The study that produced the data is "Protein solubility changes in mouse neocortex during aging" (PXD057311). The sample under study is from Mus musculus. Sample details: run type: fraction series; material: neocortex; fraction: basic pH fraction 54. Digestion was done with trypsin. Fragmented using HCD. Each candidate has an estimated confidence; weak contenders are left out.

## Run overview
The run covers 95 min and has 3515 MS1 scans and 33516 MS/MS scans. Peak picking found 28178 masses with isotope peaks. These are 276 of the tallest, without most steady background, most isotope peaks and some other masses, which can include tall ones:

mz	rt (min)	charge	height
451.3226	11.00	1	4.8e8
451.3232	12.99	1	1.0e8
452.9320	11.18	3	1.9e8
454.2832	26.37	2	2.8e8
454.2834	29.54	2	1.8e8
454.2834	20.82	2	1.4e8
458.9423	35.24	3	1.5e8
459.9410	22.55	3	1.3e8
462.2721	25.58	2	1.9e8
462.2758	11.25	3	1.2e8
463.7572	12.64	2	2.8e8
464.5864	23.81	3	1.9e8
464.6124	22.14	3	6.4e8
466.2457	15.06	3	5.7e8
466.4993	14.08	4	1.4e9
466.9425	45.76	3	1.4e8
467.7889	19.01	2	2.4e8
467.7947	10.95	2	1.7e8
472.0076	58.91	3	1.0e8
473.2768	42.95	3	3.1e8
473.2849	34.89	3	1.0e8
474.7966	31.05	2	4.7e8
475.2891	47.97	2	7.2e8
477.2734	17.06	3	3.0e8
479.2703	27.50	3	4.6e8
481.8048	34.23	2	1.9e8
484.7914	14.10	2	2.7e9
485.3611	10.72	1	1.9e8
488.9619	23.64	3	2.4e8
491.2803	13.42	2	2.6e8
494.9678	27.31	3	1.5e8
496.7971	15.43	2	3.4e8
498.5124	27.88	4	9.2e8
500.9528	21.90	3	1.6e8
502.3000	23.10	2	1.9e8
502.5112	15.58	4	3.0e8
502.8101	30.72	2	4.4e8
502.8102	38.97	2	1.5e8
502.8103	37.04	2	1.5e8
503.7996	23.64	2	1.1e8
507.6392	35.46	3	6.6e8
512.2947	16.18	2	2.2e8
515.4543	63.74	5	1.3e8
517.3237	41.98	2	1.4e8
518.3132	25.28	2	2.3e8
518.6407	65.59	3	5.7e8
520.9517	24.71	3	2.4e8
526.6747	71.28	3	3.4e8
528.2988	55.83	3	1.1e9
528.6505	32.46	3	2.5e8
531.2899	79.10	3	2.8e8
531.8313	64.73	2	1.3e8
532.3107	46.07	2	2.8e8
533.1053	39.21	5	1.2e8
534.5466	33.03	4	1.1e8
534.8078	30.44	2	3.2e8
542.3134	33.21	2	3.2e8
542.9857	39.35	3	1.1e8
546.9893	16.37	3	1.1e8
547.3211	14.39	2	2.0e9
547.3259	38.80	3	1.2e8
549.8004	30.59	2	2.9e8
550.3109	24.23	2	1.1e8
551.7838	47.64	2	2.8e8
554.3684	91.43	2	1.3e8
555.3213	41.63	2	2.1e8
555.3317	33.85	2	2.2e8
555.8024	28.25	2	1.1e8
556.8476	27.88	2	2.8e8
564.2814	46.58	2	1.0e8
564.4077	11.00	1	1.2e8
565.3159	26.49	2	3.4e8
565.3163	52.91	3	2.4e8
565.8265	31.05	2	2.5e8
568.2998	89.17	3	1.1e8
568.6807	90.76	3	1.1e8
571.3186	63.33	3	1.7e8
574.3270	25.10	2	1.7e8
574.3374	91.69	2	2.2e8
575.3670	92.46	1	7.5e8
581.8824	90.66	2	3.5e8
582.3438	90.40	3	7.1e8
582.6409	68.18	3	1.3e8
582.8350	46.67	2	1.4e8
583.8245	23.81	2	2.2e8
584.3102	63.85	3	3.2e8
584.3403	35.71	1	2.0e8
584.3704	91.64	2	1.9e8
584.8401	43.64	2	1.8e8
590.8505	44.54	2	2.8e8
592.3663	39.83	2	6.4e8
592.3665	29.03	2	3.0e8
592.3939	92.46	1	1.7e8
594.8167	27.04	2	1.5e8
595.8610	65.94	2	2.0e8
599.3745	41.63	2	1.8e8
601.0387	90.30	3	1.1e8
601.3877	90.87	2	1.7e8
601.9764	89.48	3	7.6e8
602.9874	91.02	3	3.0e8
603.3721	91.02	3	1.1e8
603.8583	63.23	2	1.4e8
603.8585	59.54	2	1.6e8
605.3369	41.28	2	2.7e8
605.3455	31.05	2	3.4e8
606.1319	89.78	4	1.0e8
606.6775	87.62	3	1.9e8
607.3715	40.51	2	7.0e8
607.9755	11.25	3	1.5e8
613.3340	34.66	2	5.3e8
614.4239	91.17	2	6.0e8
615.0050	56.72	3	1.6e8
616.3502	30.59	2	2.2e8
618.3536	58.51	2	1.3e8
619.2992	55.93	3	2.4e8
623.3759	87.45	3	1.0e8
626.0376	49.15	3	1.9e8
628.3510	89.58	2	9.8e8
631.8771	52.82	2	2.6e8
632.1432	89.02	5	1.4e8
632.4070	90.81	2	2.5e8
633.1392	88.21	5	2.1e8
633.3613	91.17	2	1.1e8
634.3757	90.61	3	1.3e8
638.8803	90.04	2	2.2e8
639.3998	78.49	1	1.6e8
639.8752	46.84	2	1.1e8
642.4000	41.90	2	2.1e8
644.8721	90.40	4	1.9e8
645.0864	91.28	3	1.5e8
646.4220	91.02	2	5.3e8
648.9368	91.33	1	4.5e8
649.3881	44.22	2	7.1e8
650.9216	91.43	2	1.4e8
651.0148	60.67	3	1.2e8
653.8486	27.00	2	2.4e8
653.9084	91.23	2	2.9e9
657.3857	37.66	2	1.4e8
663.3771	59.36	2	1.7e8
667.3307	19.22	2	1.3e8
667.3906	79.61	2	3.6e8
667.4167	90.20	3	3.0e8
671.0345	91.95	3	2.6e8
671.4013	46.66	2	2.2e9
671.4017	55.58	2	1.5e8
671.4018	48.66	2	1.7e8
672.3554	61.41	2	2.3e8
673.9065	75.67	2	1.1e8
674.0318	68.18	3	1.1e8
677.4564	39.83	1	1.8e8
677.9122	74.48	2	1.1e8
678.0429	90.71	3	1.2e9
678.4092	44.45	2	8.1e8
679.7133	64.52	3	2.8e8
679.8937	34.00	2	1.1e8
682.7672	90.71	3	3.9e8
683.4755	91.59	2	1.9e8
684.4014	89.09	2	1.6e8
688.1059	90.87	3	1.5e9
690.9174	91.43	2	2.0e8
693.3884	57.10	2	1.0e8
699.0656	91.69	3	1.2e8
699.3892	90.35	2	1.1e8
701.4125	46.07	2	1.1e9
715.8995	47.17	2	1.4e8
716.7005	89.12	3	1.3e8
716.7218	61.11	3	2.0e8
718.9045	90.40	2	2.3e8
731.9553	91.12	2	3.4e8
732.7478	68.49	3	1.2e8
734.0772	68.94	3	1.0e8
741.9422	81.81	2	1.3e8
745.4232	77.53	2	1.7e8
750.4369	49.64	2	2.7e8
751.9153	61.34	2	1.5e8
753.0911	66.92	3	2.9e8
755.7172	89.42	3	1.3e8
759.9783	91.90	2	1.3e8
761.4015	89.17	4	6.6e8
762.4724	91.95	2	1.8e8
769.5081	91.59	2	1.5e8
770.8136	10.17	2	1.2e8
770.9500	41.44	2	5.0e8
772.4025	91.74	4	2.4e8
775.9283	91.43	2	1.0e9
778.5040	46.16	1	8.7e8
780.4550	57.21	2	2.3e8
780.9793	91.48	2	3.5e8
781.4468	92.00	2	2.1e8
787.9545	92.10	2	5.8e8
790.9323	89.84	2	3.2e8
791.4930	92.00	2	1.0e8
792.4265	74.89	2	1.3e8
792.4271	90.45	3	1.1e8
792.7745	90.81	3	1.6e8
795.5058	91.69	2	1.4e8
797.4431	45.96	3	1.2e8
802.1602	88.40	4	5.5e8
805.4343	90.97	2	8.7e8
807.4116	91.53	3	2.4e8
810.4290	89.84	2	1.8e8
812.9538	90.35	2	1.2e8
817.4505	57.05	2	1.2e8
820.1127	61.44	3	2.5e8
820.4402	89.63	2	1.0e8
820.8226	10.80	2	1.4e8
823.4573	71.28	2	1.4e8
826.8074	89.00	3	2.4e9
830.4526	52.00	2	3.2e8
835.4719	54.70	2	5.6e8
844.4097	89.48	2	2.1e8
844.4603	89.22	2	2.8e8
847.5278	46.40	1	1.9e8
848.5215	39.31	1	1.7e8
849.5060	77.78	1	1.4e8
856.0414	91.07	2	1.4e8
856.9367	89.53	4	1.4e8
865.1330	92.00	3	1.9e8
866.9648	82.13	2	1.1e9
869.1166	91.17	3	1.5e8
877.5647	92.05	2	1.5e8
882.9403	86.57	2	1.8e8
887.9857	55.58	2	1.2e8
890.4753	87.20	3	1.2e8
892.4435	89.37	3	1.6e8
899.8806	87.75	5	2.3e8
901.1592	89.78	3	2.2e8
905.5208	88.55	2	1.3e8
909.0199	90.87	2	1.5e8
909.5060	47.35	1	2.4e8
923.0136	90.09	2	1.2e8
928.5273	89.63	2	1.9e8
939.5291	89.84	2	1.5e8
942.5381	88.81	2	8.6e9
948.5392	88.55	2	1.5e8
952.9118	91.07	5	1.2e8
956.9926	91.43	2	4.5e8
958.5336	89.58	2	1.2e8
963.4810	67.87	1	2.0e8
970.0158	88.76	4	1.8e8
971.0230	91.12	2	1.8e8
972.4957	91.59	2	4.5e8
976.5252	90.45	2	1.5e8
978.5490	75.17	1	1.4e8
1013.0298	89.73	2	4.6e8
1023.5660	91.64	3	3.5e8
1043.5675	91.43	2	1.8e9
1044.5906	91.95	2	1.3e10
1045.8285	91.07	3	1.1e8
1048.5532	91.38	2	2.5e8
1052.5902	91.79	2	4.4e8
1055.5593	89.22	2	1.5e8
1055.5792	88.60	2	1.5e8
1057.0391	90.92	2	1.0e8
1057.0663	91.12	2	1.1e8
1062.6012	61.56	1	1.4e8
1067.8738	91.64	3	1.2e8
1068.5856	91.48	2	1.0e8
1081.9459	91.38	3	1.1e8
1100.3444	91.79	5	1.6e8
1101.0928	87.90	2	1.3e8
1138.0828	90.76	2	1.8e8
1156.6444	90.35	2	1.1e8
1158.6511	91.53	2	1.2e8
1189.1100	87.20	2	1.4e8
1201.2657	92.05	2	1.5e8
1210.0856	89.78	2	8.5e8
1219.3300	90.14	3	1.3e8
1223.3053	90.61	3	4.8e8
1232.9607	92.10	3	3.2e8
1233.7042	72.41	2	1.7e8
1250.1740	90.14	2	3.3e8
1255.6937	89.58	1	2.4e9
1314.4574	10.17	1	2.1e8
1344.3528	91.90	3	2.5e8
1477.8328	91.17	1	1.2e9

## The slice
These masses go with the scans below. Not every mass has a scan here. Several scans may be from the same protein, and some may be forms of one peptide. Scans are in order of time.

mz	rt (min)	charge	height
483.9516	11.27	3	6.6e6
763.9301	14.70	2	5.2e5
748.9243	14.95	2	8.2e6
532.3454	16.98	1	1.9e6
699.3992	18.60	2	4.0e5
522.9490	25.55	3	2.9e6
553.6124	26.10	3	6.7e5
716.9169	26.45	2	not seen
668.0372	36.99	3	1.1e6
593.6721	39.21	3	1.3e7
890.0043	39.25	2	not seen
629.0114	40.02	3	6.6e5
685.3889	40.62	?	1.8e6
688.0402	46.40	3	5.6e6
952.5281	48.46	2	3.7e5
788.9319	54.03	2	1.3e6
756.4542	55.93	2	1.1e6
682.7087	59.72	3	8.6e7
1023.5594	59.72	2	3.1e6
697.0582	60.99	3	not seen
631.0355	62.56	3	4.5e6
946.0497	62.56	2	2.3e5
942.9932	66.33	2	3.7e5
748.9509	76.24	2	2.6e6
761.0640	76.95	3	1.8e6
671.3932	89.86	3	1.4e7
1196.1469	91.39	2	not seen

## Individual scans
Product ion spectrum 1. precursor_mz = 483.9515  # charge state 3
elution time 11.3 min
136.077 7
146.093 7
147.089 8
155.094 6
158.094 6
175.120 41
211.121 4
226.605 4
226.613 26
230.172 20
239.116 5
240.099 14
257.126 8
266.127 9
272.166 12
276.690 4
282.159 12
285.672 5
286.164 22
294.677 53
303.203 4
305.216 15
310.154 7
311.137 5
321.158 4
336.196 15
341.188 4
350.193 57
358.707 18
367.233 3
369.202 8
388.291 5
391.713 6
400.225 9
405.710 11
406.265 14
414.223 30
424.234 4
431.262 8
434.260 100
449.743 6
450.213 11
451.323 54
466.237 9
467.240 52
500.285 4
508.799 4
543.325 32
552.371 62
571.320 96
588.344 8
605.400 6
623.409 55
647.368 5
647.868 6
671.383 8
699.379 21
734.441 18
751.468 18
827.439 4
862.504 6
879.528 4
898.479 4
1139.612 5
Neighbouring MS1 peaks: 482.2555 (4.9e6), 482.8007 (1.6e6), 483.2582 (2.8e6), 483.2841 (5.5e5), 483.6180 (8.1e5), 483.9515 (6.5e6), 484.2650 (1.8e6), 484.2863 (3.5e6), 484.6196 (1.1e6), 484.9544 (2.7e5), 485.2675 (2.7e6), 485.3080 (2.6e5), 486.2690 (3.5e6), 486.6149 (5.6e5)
Rank 1: (tmtpro)-EHQQATK(tmtpro)
Reliability: high
Protein: Ubiquitin carboxyl-terminal hydrolase 15 (Usp15, Q8R5H1)
Ion assignments: 257.126 is int(QQ), 266.127 is int(HQ), 276.690 is y2^2+, 286.164 is b2^2+, 303.203 is y3-H2O^2+, 305.216 is cleaved tag, 341.188 is b3-H2O^2+, 350.193 is b3^2+, 367.233 is y4-H2O^2+, 405.710 is b4-NH3^2+, 406.265 is a1, 414.223 is b4^2+, 431.262 is y5-H2O^2+, 434.260 is b1, 449.743 is b5^2+, 451.323 is y1, 500.285 is y6-NH3^2+, 508.799 is y6^2+, 543.325 is a2, 552.371 is y2, 571.320 is b2, 605.400 is y3-H2O, 623.409 is y3, 671.383 is a3, 699.379 is b3, 734.441 is y4-NH3, 751.468 is y4, 827.439 is b4, 862.504 is y5-NH3, 879.528 is y5, 898.479 is b5

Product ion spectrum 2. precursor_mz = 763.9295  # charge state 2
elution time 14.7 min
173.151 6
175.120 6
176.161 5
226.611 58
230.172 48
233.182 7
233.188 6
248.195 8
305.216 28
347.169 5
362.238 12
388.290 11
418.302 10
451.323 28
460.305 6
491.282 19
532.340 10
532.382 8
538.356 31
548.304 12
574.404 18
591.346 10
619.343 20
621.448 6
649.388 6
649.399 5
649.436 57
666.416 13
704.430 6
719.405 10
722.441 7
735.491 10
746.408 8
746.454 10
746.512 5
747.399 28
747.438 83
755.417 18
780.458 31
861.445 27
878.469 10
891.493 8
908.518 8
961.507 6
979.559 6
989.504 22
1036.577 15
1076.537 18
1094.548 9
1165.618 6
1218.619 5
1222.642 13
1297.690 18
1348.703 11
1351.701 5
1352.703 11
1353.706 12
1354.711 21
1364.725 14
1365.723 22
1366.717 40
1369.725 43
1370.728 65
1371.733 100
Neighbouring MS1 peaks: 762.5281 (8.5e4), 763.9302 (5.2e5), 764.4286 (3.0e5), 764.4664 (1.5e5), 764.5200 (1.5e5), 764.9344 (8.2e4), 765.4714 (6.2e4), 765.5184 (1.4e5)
Rank 1: (tmtpro)-GEGAQNQSK(tmtpro)
Reliability: high
Protein: Ribosome-binding protein 1 (Rrbp1, Q99PL5)
Ion assignments: 305.216 is cleaved tag, 362.238 is b1, 451.323 is y1, 491.282 is b2, 538.356 is y2, 548.304 is b3, 591.346 is a4, 619.343 is b4, 649.388 is y3-NH3, 666.416 is y3, 719.405 is a5, 747.399 is b5, 755.417 is p-NH3^2+, 780.458 is y4, 861.445 is b6, 891.493 is y5-NH3, 908.518 is y5, 961.507 is a7, 979.559 is y6, 989.504 is b7, 1036.577 is y7, 1076.537 is b8, 1165.618 is y8

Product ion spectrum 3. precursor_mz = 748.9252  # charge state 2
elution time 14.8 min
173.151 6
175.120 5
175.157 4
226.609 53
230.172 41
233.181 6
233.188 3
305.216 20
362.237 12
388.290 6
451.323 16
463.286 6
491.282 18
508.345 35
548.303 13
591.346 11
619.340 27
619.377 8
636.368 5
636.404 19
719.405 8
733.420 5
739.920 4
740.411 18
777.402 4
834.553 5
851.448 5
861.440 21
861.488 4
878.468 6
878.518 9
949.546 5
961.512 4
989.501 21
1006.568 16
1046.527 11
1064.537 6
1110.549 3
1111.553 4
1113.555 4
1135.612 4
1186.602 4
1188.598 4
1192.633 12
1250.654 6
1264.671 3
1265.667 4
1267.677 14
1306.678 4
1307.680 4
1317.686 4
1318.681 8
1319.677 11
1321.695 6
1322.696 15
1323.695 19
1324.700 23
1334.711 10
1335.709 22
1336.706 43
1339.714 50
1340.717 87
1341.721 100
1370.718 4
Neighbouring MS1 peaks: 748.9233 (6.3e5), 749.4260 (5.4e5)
Rank 1: (tmtpro)-GEGAQNQGK(tmtpro)
Reliability: high
Protein: Ribosome-binding protein 1 (Rrbp1, Q99PL5)
Ion assignments: 305.216 is cleaved tag, 362.237 is b1, 451.323 is y1, 463.286 is a2, 491.282 is b2, 508.345 is y2, 548.303 is b3, 591.346 is a4, 619.340 is b4, 619.377 is y3-NH3, 636.404 is y3, 733.420 is y4-NH3, 739.920 is p-H2O^2+, 740.411 is p-NH3^2+, 861.440 is b6, 861.488 is y5-NH3, 949.546 is y6, 961.512 is a7, 989.501 is b7, 1006.568 is y7, 1046.527 is b8, 1135.612 is y8

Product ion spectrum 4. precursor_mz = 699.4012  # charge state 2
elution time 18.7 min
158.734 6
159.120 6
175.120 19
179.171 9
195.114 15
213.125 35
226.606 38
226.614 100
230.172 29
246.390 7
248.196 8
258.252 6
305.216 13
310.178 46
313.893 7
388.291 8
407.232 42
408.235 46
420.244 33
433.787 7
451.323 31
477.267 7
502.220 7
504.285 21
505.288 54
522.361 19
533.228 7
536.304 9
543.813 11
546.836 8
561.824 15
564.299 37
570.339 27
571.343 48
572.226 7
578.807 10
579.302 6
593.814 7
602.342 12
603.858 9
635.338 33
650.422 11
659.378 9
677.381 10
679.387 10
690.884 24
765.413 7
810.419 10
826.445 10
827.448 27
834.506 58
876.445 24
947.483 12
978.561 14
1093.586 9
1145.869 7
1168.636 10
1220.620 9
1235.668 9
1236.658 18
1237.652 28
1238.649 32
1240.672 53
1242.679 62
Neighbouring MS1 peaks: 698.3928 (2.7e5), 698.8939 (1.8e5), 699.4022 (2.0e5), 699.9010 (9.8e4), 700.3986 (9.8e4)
Rank 1: (tmtpro)-DGSPSQAK(tmtpro)
Reliability: high
Protein: Ribosome-binding protein 1 (Rrbp1, Q99PL5)
Ion assignments: 305.216 is cleaved tag, 420.244 is b1, 451.323 is y1, 477.267 is b2, 522.361 is y2, 536.304 is a3, 564.299 is b3, 650.422 is y3, 690.884 is p-NH3^2+, 834.506 is y5, 876.445 is b6, 947.483 is b7, 978.561 is y7

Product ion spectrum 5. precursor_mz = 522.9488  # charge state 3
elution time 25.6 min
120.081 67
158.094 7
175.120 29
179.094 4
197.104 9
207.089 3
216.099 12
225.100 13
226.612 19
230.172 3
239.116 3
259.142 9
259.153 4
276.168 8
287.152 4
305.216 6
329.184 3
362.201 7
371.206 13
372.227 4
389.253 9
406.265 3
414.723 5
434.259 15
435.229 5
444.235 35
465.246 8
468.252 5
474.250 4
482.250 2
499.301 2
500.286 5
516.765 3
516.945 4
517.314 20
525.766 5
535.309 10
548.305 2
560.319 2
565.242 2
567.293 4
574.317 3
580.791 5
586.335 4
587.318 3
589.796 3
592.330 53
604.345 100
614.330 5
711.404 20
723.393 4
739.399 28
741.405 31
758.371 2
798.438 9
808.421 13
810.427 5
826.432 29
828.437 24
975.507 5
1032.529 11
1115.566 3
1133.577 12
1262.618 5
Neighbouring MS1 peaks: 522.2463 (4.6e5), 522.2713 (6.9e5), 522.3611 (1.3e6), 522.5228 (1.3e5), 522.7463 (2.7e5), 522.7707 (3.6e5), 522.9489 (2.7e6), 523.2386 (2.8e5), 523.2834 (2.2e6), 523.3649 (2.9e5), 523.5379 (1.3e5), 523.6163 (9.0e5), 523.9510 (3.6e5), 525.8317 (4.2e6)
Rank 1: (tmtpro)-ETGFSHSQITR
Reliability: high
Protein: Calcineurin B homologous protein 1 (Chp1, P61022)
Ion assignments: 120.081 is F immonium, 158.094 is y1-NH3, 175.120 is y1, 197.104 is int(SH-CO), 207.089 is int(SH-H2O), 216.099 is int(SQ), 225.100 is int(SH), 259.142 is y2-NH3, 276.168 is y2, 305.216 is cleaved tag, 329.184 is int(SQI), 362.201 is y6-H2O^2+, 371.206 is y6^2+, 372.227 is y3-NH3, 389.253 is y3, 406.265 is a1, 414.723 is y7^2+, 434.259 is b1, 482.250 is b6^2+, 499.301 is y4-H2O, 500.286 is y4-NH3, 516.765 is y9^2+, 516.945 is p-H2O^3+, 517.314 is y4, 525.766 is b7^2+, 535.309 is b2, 567.293 is y10^2+, 574.317 is b3-H2O, 580.791 is b8-H2O^2+, 586.335 is y5-H2O, 587.318 is y5-NH3, 589.796 is b8^2+, 592.330 is b3, 604.345 is y5, 711.404 is a4, 723.393 is y6-H2O, 739.399 is b4, 741.405 is y6, 798.438 is a5, 808.421 is b5-H2O, 810.427 is y7-H2O, 826.432 is b5, 828.437 is y7, 975.507 is y8, 1032.529 is y9, 1115.566 is y10-H2O, 1133.577 is y10

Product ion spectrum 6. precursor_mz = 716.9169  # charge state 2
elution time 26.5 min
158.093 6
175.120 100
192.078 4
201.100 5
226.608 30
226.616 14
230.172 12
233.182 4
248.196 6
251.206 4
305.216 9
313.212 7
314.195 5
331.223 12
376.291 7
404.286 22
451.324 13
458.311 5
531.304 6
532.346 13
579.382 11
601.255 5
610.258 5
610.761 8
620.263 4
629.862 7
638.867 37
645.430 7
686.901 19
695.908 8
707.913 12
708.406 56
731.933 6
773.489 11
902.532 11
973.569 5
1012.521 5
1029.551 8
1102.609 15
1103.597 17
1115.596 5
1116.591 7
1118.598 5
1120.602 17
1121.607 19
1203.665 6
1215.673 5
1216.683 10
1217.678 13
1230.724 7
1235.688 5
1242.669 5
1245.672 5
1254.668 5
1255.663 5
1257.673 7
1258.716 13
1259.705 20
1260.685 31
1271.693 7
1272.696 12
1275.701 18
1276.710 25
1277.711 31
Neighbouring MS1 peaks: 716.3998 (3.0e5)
Rank 1: (tmtpro)-VQLQEAERR
Reliability: high
Protein: Kinectin (Ktn1, Q61595)
Ion assignments: 158.093 is y1-NH3, 175.120 is y1, 305.216 is cleaved tag, 313.212 is y2-H2O, 314.195 is y2-NH3, 331.223 is y2, 376.291 is a1, 404.286 is b1, 531.304 is y4, 532.346 is b2, 629.862 is b8^2+, 645.430 is b3, 707.913 is p-H2O^2+, 708.406 is p-NH3^2+, 773.489 is b4, 902.532 is b5, 973.569 is b6, 1012.521 is y8-NH3, 1029.551 is y8, 1102.609 is b7, 1230.724 is a8, 1258.716 is b8

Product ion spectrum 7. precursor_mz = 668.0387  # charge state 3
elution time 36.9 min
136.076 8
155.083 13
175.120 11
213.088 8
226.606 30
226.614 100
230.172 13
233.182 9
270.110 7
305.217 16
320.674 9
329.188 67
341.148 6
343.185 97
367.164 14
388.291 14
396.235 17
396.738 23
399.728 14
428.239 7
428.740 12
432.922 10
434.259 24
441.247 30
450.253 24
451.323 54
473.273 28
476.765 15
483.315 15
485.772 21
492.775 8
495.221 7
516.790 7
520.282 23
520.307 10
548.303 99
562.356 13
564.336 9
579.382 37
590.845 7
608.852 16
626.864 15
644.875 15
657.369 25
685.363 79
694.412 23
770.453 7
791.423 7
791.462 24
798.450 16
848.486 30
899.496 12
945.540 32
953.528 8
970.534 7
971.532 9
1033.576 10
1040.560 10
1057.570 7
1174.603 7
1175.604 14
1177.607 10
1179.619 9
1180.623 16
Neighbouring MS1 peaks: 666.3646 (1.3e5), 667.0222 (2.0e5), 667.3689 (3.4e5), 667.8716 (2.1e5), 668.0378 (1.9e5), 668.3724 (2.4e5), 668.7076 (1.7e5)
Rank 1: (tmtpro)-ENHLTASPGPDQK(tmtpro)
Reliability: high
Protein: Cordon-bleu protein-like 1 (Cobll1, Q3UMF0)
Ion assignments: 155.083 is int(PG), 213.088 is int(PD), 270.110 is int(GPD), 305.217 is cleaved tag, 341.148 is int(PDQ), 343.185 is b3^2+, 367.164 is int(PGPD), 396.235 is y4^2+, 399.728 is b4^2+, 434.259 is b1, 441.247 is b5-H2O^2+, 450.253 is b5^2+, 451.323 is y1, 473.273 is y6^2+, 476.765 is b6-H2O^2+, 485.772 is b6^2+, 495.221 is int(PGPDQ), 516.790 is y7^2+, 520.282 is b7-H2O^2+, 520.307 is a2, 548.303 is b2, 562.356 is y2-NH3, 579.382 is y2, 657.369 is a3, 685.363 is b3, 694.412 is y3, 770.453 is a4, 791.462 is y4, 798.450 is b4, 848.486 is y5, 899.496 is b5, 945.540 is y6, 970.534 is b6, 1057.570 is b7

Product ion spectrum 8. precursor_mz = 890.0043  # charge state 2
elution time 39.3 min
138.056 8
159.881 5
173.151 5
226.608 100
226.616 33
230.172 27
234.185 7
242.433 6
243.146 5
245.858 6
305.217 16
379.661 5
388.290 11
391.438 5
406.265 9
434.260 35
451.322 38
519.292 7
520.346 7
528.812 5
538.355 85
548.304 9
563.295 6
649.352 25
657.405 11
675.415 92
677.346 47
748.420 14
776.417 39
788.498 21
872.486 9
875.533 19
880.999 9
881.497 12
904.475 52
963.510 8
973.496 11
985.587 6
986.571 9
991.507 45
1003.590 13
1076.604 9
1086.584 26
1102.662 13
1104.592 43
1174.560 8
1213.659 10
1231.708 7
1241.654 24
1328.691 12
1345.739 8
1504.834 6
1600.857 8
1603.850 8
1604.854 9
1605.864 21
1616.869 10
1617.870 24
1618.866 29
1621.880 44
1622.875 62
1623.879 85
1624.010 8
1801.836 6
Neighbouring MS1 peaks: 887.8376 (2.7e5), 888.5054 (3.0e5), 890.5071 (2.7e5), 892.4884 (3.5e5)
Rank 1: (tmtpro)-ENEVQSLHSK(tmtpro)
Reliability: high
Protein: Kinectin (Ktn1, Q61595)
Ion assignments: 305.217 is cleaved tag, 406.265 is a1, 434.260 is b1, 451.322 is y1, 520.346 is y2-H2O, 538.355 is y2, 548.304 is b2, 649.352 is a3, 657.405 is y3-H2O, 675.415 is y3, 677.346 is b3, 748.420 is a4, 776.417 is b4, 788.498 is y4, 875.533 is y5, 880.999 is p-H2O^2+, 881.497 is p-NH3^2+, 904.475 is b5, 963.510 is a6, 973.496 is b6-H2O, 985.587 is y6-H2O, 986.571 is y6-NH3, 991.507 is b6, 1003.590 is y6, 1076.604 is a7, 1086.584 is b7-H2O, 1102.662 is y7, 1104.592 is b7, 1213.659 is a8, 1231.708 is y8, 1241.654 is b8, 1328.691 is b9, 1345.739 is y9

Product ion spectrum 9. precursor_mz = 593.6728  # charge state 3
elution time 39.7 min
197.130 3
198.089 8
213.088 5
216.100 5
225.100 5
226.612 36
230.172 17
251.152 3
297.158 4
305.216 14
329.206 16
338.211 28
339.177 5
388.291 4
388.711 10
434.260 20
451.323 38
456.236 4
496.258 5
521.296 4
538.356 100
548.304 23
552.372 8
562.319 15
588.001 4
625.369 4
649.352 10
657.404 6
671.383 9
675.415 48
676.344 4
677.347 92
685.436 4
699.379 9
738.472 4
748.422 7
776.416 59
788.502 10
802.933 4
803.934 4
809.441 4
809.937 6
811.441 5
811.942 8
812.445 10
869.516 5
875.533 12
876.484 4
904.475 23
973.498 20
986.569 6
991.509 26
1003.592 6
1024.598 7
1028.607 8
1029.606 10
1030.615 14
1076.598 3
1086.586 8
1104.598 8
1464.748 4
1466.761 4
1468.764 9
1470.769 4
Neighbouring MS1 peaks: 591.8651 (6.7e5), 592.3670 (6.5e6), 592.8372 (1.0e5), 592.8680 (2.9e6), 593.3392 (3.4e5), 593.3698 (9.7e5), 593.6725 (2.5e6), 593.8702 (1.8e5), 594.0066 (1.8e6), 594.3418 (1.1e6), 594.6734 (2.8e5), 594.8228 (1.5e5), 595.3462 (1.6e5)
The same neutral mass as scan 8, at another charge and at about the same time. Recurring here: scan 8's b6, b7, y1, y2, y3, y4, y5 and y6.
Rank 1: (tmtpro)-ENEVQSLHSK(tmtpro)
Reliability: high
Protein: Kinectin (Ktn1, Q61595)
Ion assignments: 198.089 is int(QS-H2O), 216.100 is int(QS), 225.100 is int(HS), 251.152 is int(LH), 305.216 is cleaved tag, 329.206 is y3-H2O^2+, 338.211 is y3^2+, 434.260 is b1, 451.323 is y1, 538.356 is y2, 548.304 is b2, 588.001 is p-NH3^3+, 649.352 is a3, 657.404 is y3-H2O, 675.415 is y3, 677.347 is b3, 748.422 is a4, 776.416 is b4, 788.502 is y4, 875.533 is y5, 876.484 is a5, 904.475 is b5, 973.498 is b6-H2O, 986.569 is y6-NH3, 991.509 is b6, 1003.592 is y6, 1076.598 is a7, 1086.586 is b7-H2O, 1104.598 is b7

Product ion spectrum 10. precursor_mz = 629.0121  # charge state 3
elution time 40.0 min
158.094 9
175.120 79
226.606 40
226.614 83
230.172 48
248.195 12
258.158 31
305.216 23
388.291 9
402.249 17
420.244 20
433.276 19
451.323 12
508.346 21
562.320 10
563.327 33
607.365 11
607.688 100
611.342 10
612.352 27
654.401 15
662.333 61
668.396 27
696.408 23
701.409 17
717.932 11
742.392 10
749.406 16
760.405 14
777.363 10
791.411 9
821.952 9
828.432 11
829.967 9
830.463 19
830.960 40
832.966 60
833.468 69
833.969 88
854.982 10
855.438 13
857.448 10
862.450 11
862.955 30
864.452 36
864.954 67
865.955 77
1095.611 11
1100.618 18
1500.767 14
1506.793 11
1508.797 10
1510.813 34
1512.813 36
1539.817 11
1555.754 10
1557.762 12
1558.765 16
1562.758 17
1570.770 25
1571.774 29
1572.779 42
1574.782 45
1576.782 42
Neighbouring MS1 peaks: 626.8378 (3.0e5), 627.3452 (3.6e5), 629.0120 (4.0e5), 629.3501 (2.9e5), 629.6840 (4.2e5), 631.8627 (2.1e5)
Rank 1: (tmtpro)-QENK(tmtpro)DMENLR
Reliability: fairly high
Protein: Kinectin (Ktn1, Q61595)
Ion assignments: 158.094 is y1-NH3, 175.120 is y1, 305.216 is cleaved tag, 402.249 is y3, 433.276 is b1, 562.320 is b2, 612.352 is b5^2+, 662.333 is y5, 742.392 is b7^2+, 777.363 is y6

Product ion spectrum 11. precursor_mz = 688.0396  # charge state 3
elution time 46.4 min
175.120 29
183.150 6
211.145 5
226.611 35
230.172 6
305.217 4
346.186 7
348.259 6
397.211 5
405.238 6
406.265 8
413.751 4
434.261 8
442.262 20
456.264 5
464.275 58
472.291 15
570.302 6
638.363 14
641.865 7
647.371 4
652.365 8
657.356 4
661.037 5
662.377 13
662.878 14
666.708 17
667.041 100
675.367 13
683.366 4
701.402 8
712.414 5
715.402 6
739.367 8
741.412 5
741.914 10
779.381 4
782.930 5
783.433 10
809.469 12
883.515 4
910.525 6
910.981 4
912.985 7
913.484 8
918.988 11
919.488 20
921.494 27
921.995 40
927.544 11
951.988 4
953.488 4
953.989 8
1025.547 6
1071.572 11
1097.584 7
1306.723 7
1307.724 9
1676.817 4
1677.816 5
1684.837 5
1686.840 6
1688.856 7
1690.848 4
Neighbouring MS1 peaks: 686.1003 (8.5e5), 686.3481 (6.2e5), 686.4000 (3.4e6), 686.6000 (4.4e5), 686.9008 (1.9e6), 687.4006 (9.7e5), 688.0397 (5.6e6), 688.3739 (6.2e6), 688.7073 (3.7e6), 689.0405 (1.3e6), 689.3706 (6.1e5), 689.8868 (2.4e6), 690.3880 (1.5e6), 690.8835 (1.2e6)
Rank 1: (tmtpro)-EM(ox)GTPLADTPTRPVTR
Reliability: fairly high
Protein: Dihydropyrimidinase-related protein 5 (Dpysl5, Q9EQF6)
Ion assignments: 175.120 is y1, 305.217 is cleaved tag, 397.211 is int(PLAD), 405.238 is y7-NH3^2+, 406.265 is a1, 413.751 is y7^2+, 434.261 is b1, 464.275 is y8^2+, 472.291 is y4, 662.377 is y12^2+, 662.878 is y12^2+ isotope, 666.708 is p-CH4SO^3+, 675.367 is b4-CH4SO, 712.414 is y6-NH3, 739.367 is b4, 741.412 is y14^2+, 809.469 is y7-NH3, 910.525 is y8-NH3, 927.544 is y8, 1025.547 is y9-NH3, 1071.572 is b8-CH4SO, 1306.723 is y12-NH3, 1307.724 is y12-NH3 isotope

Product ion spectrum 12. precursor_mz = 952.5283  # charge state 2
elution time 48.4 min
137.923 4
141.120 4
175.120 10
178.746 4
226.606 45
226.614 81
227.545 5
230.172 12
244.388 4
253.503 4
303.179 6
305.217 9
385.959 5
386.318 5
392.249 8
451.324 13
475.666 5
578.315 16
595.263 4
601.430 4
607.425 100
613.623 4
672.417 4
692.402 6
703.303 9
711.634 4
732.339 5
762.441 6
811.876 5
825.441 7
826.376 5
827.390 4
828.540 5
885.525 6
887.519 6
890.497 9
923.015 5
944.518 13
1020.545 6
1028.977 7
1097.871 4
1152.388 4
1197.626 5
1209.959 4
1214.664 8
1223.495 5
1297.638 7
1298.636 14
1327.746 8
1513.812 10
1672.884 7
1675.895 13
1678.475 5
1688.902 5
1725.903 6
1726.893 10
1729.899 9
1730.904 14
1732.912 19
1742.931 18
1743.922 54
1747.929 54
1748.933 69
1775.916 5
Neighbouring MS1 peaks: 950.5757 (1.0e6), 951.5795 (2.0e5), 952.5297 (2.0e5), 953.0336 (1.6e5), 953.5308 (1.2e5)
Rank 1: (tmtpro)-SGELAQEYDK(tmtpro)R
Reliability: high
Protein: Structural maintenance of chromosomes protein 1A (Smc1a, Q9CU62)
Ion assignments: 175.120 is y1, 305.217 is cleaved tag, 392.249 is b1, 578.315 is b3, 607.425 is y2, 762.441 is b5, 885.525 is y4, 890.497 is b6, 1297.638 is b9

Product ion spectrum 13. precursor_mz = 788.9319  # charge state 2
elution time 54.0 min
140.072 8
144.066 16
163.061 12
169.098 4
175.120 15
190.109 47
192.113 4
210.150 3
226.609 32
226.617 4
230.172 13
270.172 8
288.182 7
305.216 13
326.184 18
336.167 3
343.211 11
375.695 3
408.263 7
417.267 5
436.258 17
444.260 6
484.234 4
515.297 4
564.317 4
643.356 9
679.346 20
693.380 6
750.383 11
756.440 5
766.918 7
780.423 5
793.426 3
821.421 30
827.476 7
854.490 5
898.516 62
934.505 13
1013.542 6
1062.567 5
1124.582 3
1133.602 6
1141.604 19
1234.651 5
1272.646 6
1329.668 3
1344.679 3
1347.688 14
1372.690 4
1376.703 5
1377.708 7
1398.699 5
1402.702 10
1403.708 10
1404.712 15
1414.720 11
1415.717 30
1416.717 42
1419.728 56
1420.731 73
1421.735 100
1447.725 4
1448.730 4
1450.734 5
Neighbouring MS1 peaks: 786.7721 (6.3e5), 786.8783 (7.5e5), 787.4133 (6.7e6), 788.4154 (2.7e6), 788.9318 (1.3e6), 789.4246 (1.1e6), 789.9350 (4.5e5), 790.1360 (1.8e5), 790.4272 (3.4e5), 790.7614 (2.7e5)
Rank 1: (tmtpro)-MQDAAIQATPAR
Reliability: high
Protein: Cordon-bleu protein-like 1 (Cobll1, Q3UMF0)
Ion assignments: 175.120 is y1, 305.216 is cleaved tag, 326.184 is y3-NH3, 343.211 is y3, 408.263 is a1, 436.258 is b1, 444.260 is y4, 515.297 is y5, 564.317 is b2, 643.356 is y6, 679.346 is b3, 750.383 is b4, 756.440 is y7, 780.423 is p-NH3^2+, 793.426 is a5, 821.421 is b5, 827.476 is y8, 898.516 is y9, 934.505 is b6, 1013.542 is y10, 1062.567 is b7, 1124.582 is y11-NH3, 1133.602 is b8, 1141.604 is y11, 1234.651 is b9

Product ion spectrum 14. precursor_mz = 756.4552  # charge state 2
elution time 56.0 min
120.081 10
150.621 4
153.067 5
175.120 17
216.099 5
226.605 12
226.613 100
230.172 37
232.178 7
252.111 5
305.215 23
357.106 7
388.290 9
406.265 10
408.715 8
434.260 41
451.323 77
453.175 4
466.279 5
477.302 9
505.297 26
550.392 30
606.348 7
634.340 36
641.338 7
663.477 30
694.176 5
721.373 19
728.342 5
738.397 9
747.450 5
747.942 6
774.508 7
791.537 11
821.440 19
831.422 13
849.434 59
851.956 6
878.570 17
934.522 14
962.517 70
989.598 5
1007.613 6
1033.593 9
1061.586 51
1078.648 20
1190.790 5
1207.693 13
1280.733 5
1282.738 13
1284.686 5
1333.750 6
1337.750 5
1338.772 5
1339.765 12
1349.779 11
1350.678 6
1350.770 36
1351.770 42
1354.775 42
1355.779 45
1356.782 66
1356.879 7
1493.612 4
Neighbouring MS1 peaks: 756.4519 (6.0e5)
Rank 1: (tmtpro)-EAESQLVK(tmtpro)
Reliability: high
Protein: DnaJ homolog subfamily C member 3 (Dnajc3, Q91YW3)
Ion assignments: 216.099 is int(SQ), 305.215 is cleaved tag, 406.265 is a1, 434.260 is b1, 451.323 is y1, 477.302 is a2, 505.297 is b2, 550.392 is y2, 606.348 is a3, 634.340 is b3, 663.477 is y3, 721.373 is b4, 747.450 is p-H2O^2+, 747.942 is p-NH3^2+, 774.508 is y4-NH3, 791.537 is y4, 821.440 is a5, 831.422 is b5-H2O, 849.434 is b5, 878.570 is y5, 934.522 is a6, 962.517 is b6, 989.598 is y6-H2O, 1007.613 is y6, 1033.593 is a7, 1061.586 is b7, 1078.648 is y7

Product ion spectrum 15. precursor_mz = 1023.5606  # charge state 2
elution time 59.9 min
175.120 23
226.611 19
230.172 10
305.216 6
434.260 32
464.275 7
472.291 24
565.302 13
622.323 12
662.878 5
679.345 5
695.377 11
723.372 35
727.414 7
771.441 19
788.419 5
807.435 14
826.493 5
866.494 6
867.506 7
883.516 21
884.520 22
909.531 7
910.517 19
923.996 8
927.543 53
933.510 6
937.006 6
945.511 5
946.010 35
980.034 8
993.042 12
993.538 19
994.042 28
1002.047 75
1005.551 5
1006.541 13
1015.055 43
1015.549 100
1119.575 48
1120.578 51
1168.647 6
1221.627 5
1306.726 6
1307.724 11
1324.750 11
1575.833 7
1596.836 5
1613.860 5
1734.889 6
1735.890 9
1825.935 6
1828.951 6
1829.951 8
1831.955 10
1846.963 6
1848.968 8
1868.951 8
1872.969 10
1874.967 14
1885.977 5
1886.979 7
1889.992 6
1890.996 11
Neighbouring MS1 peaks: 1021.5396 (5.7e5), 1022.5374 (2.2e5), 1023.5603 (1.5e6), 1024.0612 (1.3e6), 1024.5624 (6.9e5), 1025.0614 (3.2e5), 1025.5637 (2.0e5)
Against scan 11, the neutral mass is about 15.99 Da lighter. The peaks in common include that scan's b1, y1, y4, y8 and y8^2+. Moved by the same mass: scan 11's b4 to 723.372.
Rank 1: (tmtpro)-EMGTPLADTPTRPVTR
Reliability: high
Protein: Dihydropyrimidinase-related protein 5 (Dpysl5, Q9EQF6)
Ion assignments: 175.120 is y1, 305.216 is cleaved tag, 434.260 is b1, 464.275 is y8^2+, 472.291 is y4, 565.302 is b2, 622.323 is b3, 695.377 is a4, 723.372 is b4, 826.493 is y7, 909.531 is y8-H2O, 910.517 is y8-NH3, 927.543 is y8, 933.510 is b6, 1015.055 is p-NH3^2+, 1015.549 is p-NH3^2+ isotope, 1119.575 is b8, 1120.578 is b8 isotope, 1306.726 is y12-NH3

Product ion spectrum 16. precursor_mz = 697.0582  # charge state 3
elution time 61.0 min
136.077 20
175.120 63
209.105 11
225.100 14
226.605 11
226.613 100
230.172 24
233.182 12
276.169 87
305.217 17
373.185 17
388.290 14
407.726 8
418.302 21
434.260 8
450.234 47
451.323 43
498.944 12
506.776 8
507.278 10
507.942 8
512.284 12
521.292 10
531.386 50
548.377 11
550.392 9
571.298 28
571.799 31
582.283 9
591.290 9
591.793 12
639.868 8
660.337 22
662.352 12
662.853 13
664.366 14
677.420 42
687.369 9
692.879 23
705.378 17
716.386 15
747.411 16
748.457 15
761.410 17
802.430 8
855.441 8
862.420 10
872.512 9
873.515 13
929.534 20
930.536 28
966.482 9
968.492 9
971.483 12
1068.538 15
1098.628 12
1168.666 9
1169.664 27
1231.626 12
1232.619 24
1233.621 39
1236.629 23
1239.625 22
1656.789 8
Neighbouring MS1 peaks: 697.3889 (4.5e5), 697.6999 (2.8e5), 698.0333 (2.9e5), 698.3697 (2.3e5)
Rank 1: (tmtpro)-ESPSHGLELSAPEK(tmtpro)
Reliability: high
Protein: Long-chain-fatty-acid--CoA ligase ACSBG1 (Acsbg1, Q99PU5)
Ion assignments: 305.217 is cleaved tag, 434.260 is b1, 450.234 is b6^2+, 451.323 is y1, 506.776 is b7^2+, 507.278 is b7^2+ isotope, 521.292 is b2, 571.298 is b8^2+, 571.799 is b8^2+ isotope, 662.352 is b10-H2O^2+, 662.853 is b10-H2O^2+ isotope, 677.420 is y3, 687.369 is b4-H2O, 705.378 is b4, 748.457 is y4

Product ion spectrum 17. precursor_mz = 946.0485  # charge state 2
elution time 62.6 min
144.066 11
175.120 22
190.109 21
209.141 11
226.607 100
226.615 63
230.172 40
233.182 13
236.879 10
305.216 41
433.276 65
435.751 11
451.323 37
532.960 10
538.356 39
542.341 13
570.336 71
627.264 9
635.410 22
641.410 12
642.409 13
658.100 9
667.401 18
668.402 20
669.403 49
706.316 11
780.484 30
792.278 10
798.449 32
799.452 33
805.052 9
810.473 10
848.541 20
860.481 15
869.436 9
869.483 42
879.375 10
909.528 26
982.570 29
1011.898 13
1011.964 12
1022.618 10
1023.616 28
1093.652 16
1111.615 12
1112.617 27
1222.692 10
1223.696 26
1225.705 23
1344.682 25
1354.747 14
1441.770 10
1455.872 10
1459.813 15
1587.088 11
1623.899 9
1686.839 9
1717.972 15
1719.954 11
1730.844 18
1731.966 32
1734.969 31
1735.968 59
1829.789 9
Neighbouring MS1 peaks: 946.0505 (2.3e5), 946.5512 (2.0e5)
Rank 1: (tmtpro)-QHVEAIELESK(tmtpro)
Reliability: high
Protein: Kinectin (Ktn1, Q61595)
Ion assignments: 305.216 is cleaved tag, 433.276 is b1, 451.323 is y1, 538.356 is y2, 542.341 is a2, 570.336 is b2, 641.410 is a3, 667.401 is y3, 669.403 is b3, 780.484 is y4, 798.449 is b4, 869.483 is b5, 909.528 is y5, 982.570 is b6, 1022.618 is y6, 1093.652 is y7, 1111.615 is b7, 1222.692 is y8

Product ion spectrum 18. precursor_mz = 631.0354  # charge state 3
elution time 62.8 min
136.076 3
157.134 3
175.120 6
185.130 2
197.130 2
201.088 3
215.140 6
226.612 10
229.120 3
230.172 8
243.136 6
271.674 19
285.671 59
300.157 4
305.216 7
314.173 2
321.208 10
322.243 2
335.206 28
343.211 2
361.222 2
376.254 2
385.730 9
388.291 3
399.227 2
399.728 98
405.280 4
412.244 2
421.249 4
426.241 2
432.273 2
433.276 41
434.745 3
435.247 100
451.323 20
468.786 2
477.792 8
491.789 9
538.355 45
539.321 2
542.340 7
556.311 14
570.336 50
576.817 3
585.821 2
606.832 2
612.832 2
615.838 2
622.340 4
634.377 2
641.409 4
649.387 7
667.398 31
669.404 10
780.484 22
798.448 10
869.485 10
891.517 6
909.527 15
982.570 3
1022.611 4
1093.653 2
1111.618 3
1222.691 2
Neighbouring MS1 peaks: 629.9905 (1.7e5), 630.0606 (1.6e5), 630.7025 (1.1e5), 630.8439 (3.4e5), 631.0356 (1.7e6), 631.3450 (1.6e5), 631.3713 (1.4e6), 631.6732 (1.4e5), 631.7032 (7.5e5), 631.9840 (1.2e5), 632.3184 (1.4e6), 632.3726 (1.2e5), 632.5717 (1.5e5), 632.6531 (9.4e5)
Same neutral mass as scan 17, in a different charge state and at about the same time. Recurring here: that scan's y1, y2, y3, y4, y5, y6, y7 and y8.
Rank 1: (tmtpro)-QHVEAIELESK(tmtpro)
Reliability: high
Protein: Kinectin (Ktn1, Q61595)
Ion assignments: 157.134 is int(AI-CO), 185.130 is int(AI), 201.088 is int(EA), 215.140 is int(IE-CO), 229.120 is int(VE), 243.136 is int(IE), 285.671 is b2^2+, 300.157 is int(VEA), 305.216 is cleaved tag, 314.173 is int(EAI), 335.206 is b3^2+, 399.728 is b4^2+, 405.280 is a1, 426.241 is b5-H2O^2+, 433.276 is b1, 435.247 is b5^2+, 451.323 is y1, 491.789 is b6^2+, 538.355 is y2, 542.340 is a2, 556.311 is b7^2+, 570.336 is b2, 641.409 is a3, 649.387 is y3-H2O, 667.398 is y3, 669.404 is b3, 780.484 is y4, 798.448 is b4, 869.485 is b5, 891.517 is y5-H2O, 909.527 is y5, 982.570 is b6, 1022.611 is y6, 1093.653 is y7, 1111.618 is b7, 1222.691 is y8

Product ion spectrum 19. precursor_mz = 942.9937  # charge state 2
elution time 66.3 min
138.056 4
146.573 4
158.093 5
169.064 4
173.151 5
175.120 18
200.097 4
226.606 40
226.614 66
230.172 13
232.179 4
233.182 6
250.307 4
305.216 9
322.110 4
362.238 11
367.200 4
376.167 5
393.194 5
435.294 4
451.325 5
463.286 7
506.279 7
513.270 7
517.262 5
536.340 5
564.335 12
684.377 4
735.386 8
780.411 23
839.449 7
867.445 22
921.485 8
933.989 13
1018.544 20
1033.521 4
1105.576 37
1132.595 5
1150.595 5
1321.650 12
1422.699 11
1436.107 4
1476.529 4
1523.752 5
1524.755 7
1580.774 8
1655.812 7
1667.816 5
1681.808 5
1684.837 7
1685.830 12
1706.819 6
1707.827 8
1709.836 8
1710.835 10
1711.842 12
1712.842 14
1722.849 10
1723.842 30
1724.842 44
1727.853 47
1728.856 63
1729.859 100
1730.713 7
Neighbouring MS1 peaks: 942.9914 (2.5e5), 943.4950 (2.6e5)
Rank 1: (tmtpro)-GTTSESPSVTQLSMR
Reliability: high
Protein: Nuclear receptor coactivator 7 (Ncoa7, Q6DFV7)
Ion assignments: 158.093 is y1-NH3, 175.120 is y1, 305.216 is cleaved tag, 362.238 is b1, 376.167 is y3-NH3, 393.194 is y3, 435.294 is a2, 463.286 is b2, 506.279 is y4, 513.270 is int(PSVTQ), 536.340 is a3, 564.335 is b3, 735.386 is y6, 780.411 is b5, 839.449 is a6, 867.445 is b6, 921.485 is y8, 933.989 is p-H2O^2+, 1018.544 is y9, 1033.521 is b8-H2O, 1105.576 is y10, 1132.595 is b9-H2O, 1150.595 is b9, 1321.650 is y12, 1422.699 is y13, 1523.752 is y14, 1524.755 is y14 isotope

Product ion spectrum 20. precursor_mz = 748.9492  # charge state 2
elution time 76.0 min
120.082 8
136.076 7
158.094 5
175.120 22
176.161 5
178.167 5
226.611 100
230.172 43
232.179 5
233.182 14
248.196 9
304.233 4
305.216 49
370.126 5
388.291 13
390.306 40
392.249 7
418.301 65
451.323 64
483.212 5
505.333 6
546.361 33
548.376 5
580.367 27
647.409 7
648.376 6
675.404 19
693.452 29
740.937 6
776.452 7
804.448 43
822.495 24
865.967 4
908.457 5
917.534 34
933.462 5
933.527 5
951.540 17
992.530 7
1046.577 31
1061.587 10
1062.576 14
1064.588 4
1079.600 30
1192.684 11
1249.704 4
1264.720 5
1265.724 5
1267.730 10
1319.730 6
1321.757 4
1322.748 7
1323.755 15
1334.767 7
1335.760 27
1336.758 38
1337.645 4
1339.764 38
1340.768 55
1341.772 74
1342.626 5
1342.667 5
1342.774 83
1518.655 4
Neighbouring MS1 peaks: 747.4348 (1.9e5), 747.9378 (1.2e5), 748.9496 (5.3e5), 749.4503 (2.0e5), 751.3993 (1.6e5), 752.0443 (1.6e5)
Rank 1: (tmtpro)-IQEELEK(tmtpro)
Reliability: low
Not ruled out: (tmtpro)-LQEELEK(tmtpro) (low)
Mass alone cannot separate the I and L versions.
Protein: Ribosome-binding protein 1 (Rrbp1, Q99PL5) (or a close relative)
Ion assignments for the leading candidate: 305.216 is cleaved tag, 390.306 is a1, 418.301 is b1, 451.323 is y1, 546.361 is b2, 580.367 is y2, 647.409 is a3, 675.404 is b3, 693.452 is y3, 776.452 is a4, 804.448 is b4, 822.495 is y4, 917.534 is b5, 933.527 is y5-H2O, 951.540 is y5, 1046.577 is b6, 1061.587 is y6-H2O, 1062.576 is y6-NH3, 1079.600 is y6

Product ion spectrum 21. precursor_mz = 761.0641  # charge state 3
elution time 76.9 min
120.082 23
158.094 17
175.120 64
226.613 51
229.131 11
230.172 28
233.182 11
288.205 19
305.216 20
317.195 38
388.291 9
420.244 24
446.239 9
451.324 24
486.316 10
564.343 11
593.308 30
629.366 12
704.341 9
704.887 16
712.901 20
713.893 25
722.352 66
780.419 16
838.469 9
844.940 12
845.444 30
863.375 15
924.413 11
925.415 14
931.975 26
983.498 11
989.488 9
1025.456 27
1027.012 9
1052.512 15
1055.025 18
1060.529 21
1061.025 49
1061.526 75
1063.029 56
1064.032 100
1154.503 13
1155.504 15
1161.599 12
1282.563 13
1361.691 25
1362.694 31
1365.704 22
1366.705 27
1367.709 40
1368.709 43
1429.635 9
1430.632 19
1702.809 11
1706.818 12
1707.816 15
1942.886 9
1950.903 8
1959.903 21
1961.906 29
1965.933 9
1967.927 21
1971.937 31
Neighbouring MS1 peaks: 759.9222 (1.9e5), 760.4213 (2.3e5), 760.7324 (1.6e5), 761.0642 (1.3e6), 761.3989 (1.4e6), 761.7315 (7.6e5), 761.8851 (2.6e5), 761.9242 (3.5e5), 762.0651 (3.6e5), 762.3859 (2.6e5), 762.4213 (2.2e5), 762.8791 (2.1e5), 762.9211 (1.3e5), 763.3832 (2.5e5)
Rank 1: (tmtpro)-DK(tmtpro)FQETSDEFEAAR
Reliability: high
Protein: Structural maintenance of chromosomes protein 1A (Smc1a, Q9CU62)
Ion assignments: 120.082 is F immonium, 158.094 is y1-NH3, 175.120 is y1, 229.131 is y2-NH3, 305.216 is cleaved tag, 317.195 is y3, 420.244 is b1, 446.239 is y4, 564.343 is b4^2+, 593.308 is y5, 704.341 is y6-H2O, 713.893 is b7-H2O^2+, 722.352 is y6, 780.419 is b8^2+, 844.940 is b9^2+, 924.413 is y8, 1025.456 is y9, 1154.503 is y10, 1155.504 is y10 isotope, 1282.563 is y11, 1429.635 is y12

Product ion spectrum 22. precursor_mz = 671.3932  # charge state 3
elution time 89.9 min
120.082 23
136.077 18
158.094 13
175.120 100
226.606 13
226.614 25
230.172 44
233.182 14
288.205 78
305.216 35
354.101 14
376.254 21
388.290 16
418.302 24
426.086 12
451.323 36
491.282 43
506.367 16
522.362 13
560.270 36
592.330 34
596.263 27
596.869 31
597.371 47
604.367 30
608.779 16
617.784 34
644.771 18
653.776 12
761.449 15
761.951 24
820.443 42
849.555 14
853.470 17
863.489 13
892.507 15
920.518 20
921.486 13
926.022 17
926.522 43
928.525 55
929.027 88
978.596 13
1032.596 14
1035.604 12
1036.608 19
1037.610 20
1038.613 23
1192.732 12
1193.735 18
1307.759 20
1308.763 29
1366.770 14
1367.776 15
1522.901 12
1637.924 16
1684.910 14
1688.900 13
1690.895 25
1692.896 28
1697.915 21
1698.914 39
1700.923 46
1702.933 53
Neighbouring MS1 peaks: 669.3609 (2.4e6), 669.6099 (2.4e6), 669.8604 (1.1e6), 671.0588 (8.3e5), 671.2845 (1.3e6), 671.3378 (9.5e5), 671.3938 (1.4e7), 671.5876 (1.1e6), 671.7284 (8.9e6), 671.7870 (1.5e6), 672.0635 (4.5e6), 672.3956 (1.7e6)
Rank 1: (tmtpro)-ADTIDTIEK(tmtpro)EIR
Reliability: high
Protein: Ubiquitin carboxyl-terminal hydrolase 15 (Usp15, Q8R5H1)
Ion assignments: 158.094 is y1-NH3, 175.120 is y1, 288.205 is y2, 305.216 is cleaved tag, 376.254 is b1, 491.282 is b2, 592.330 is b3, 596.869 is y7^2+, 761.449 is y10^2+, 761.951 is y10^2+ isotope, 820.443 is b5, 849.555 is y4, 921.486 is b6, 978.596 is y5, 1192.732 is y7, 1193.735 is y7 isotope, 1307.759 is y8, 1308.763 is y8 isotope

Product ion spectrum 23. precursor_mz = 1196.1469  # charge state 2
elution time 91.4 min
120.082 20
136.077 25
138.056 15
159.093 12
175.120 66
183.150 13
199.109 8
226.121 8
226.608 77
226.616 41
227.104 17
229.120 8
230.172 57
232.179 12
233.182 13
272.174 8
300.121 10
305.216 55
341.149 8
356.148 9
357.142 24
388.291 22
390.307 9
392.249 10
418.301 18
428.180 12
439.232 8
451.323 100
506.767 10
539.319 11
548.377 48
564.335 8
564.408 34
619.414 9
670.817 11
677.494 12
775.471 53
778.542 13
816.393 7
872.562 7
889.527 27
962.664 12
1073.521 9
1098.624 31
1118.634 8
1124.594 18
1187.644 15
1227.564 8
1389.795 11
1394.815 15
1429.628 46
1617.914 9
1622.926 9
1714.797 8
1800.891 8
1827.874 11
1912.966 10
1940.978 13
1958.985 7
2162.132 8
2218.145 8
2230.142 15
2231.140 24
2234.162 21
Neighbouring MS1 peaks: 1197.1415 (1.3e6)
Rank 1: (ac)-AEGGAADLDTQRSDIATLLK(tmtpro)
Reliability: high
Protein: Ubiquitin carboxyl-terminal hydrolase 15 (Usp15, Q8R5H1)
Ion assignments: 300.121 is b3, 305.216 is cleaved tag, 357.142 is b4, 428.180 is b5, 451.323 is y1, 564.408 is y2, 677.494 is y3, 775.471 is y11^2+, 778.542 is y4, 889.527 is y13^2+, 962.664 is y6, 1187.644 is p-NH3^2+, 1227.564 is b12, 1429.628 is b14, 1714.797 is b17, 1827.874 is b18, 1912.966 is a19, 1940.978 is b19

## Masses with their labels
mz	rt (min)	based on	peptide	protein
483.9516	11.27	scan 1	(tmtpro)-EHQQATK(tmtpro)	Usp15
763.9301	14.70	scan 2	(tmtpro)-GEGAQNQSK(tmtpro)	Rrbp1
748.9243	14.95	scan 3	(tmtpro)-GEGAQNQGK(tmtpro)	Rrbp1
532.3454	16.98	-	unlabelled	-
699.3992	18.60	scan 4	(tmtpro)-DGSPSQAK(tmtpro)	Rrbp1
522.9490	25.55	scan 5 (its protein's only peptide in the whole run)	(tmtpro)-ETGFSHSQITR	Chp1 (rests on one peptide)
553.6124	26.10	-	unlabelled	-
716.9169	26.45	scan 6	(tmtpro)-VQLQEAERR	Ktn1
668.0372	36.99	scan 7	(tmtpro)-ENHLTASPGPDQK(tmtpro)	Cobll1
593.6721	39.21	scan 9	(tmtpro)-ENEVQSLHSK(tmtpro)	Ktn1
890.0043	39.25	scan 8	(tmtpro)-ENEVQSLHSK(tmtpro)	Ktn1
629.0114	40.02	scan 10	(tmtpro)-QENK(tmtpro)DMENLR	Ktn1
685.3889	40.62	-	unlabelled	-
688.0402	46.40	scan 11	(tmtpro)-EM(ox)GTPLADTPTRPVTR	Dpysl5
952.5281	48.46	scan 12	(tmtpro)-SGELAQEYDK(tmtpro)R	Smc1a
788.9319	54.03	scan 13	(tmtpro)-MQDAAIQATPAR	Cobll1
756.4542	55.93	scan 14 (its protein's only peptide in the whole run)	(tmtpro)-EAESQLVK(tmtpro)	Dnajc3 (rests on one peptide)
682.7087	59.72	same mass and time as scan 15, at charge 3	(tmtpro)-EMGTPLADTPTRPVTR	Dpysl5
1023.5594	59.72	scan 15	(tmtpro)-EMGTPLADTPTRPVTR	Dpysl5
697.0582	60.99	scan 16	(tmtpro)-ESPSHGLELSAPEK(tmtpro)	Acsbg1
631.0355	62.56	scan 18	(tmtpro)-QHVEAIELESK(tmtpro)	Ktn1
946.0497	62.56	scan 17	(tmtpro)-QHVEAIELESK(tmtpro)	Ktn1
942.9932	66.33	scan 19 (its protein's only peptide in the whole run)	(tmtpro)-GTTSESPSVTQLSMR	Ncoa7 (rests on one peptide)
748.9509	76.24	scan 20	(tmtpro)-IQEELEK(tmtpro) (I or L uncertain)	Rrbp1 (or a close relative)
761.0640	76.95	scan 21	(tmtpro)-DK(tmtpro)FQETSDEFEAAR	Smc1a
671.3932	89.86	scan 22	(tmtpro)-ADTIDTIEK(tmtpro)EIR	Usp15
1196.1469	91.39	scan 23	(ac)-AEGGAADLDTQRSDIATLLK(tmtpro)	Usp15

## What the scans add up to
- Scans 1, 22 and 23: 3 peptides of Ubiquitin carboxyl-terminal hydrolase 15 (Usp15, Q8R5H1). These scans cover residues 2-21, 155-166 and 814-820 of its 981 residues.
- Scans 2, 3, 4 and 20: 4 peptides of Ribosome-binding protein 1 (Rrbp1, Q99PL5). These scans cover residues 211-219, 321-329, 784-791 and 1520-1526 of its 1605 residues. 1 of the peptides could also come from a close relative.
- Scans 6, 8, 9, 10, 17 and 18: 4 peptides of Kinectin (Ktn1, Q61595). These scans cover residues 491-499, 529-538, 1039-1049 and 1170-1179 of its 1327 residues.
- Scans 7 and 13: 2 peptides of Cordon-bleu protein-like 1 (Cobll1, Q3UMF0). These scans cover residues 660-672 and 683-694 of its 1273 residues.
- Scans 12 and 21: 2 peptides of Structural maintenance of chromosomes protein 1A (Smc1a, Q9CU62). These scans cover residues 161-171 and 1036-1049 of its 1233 residues.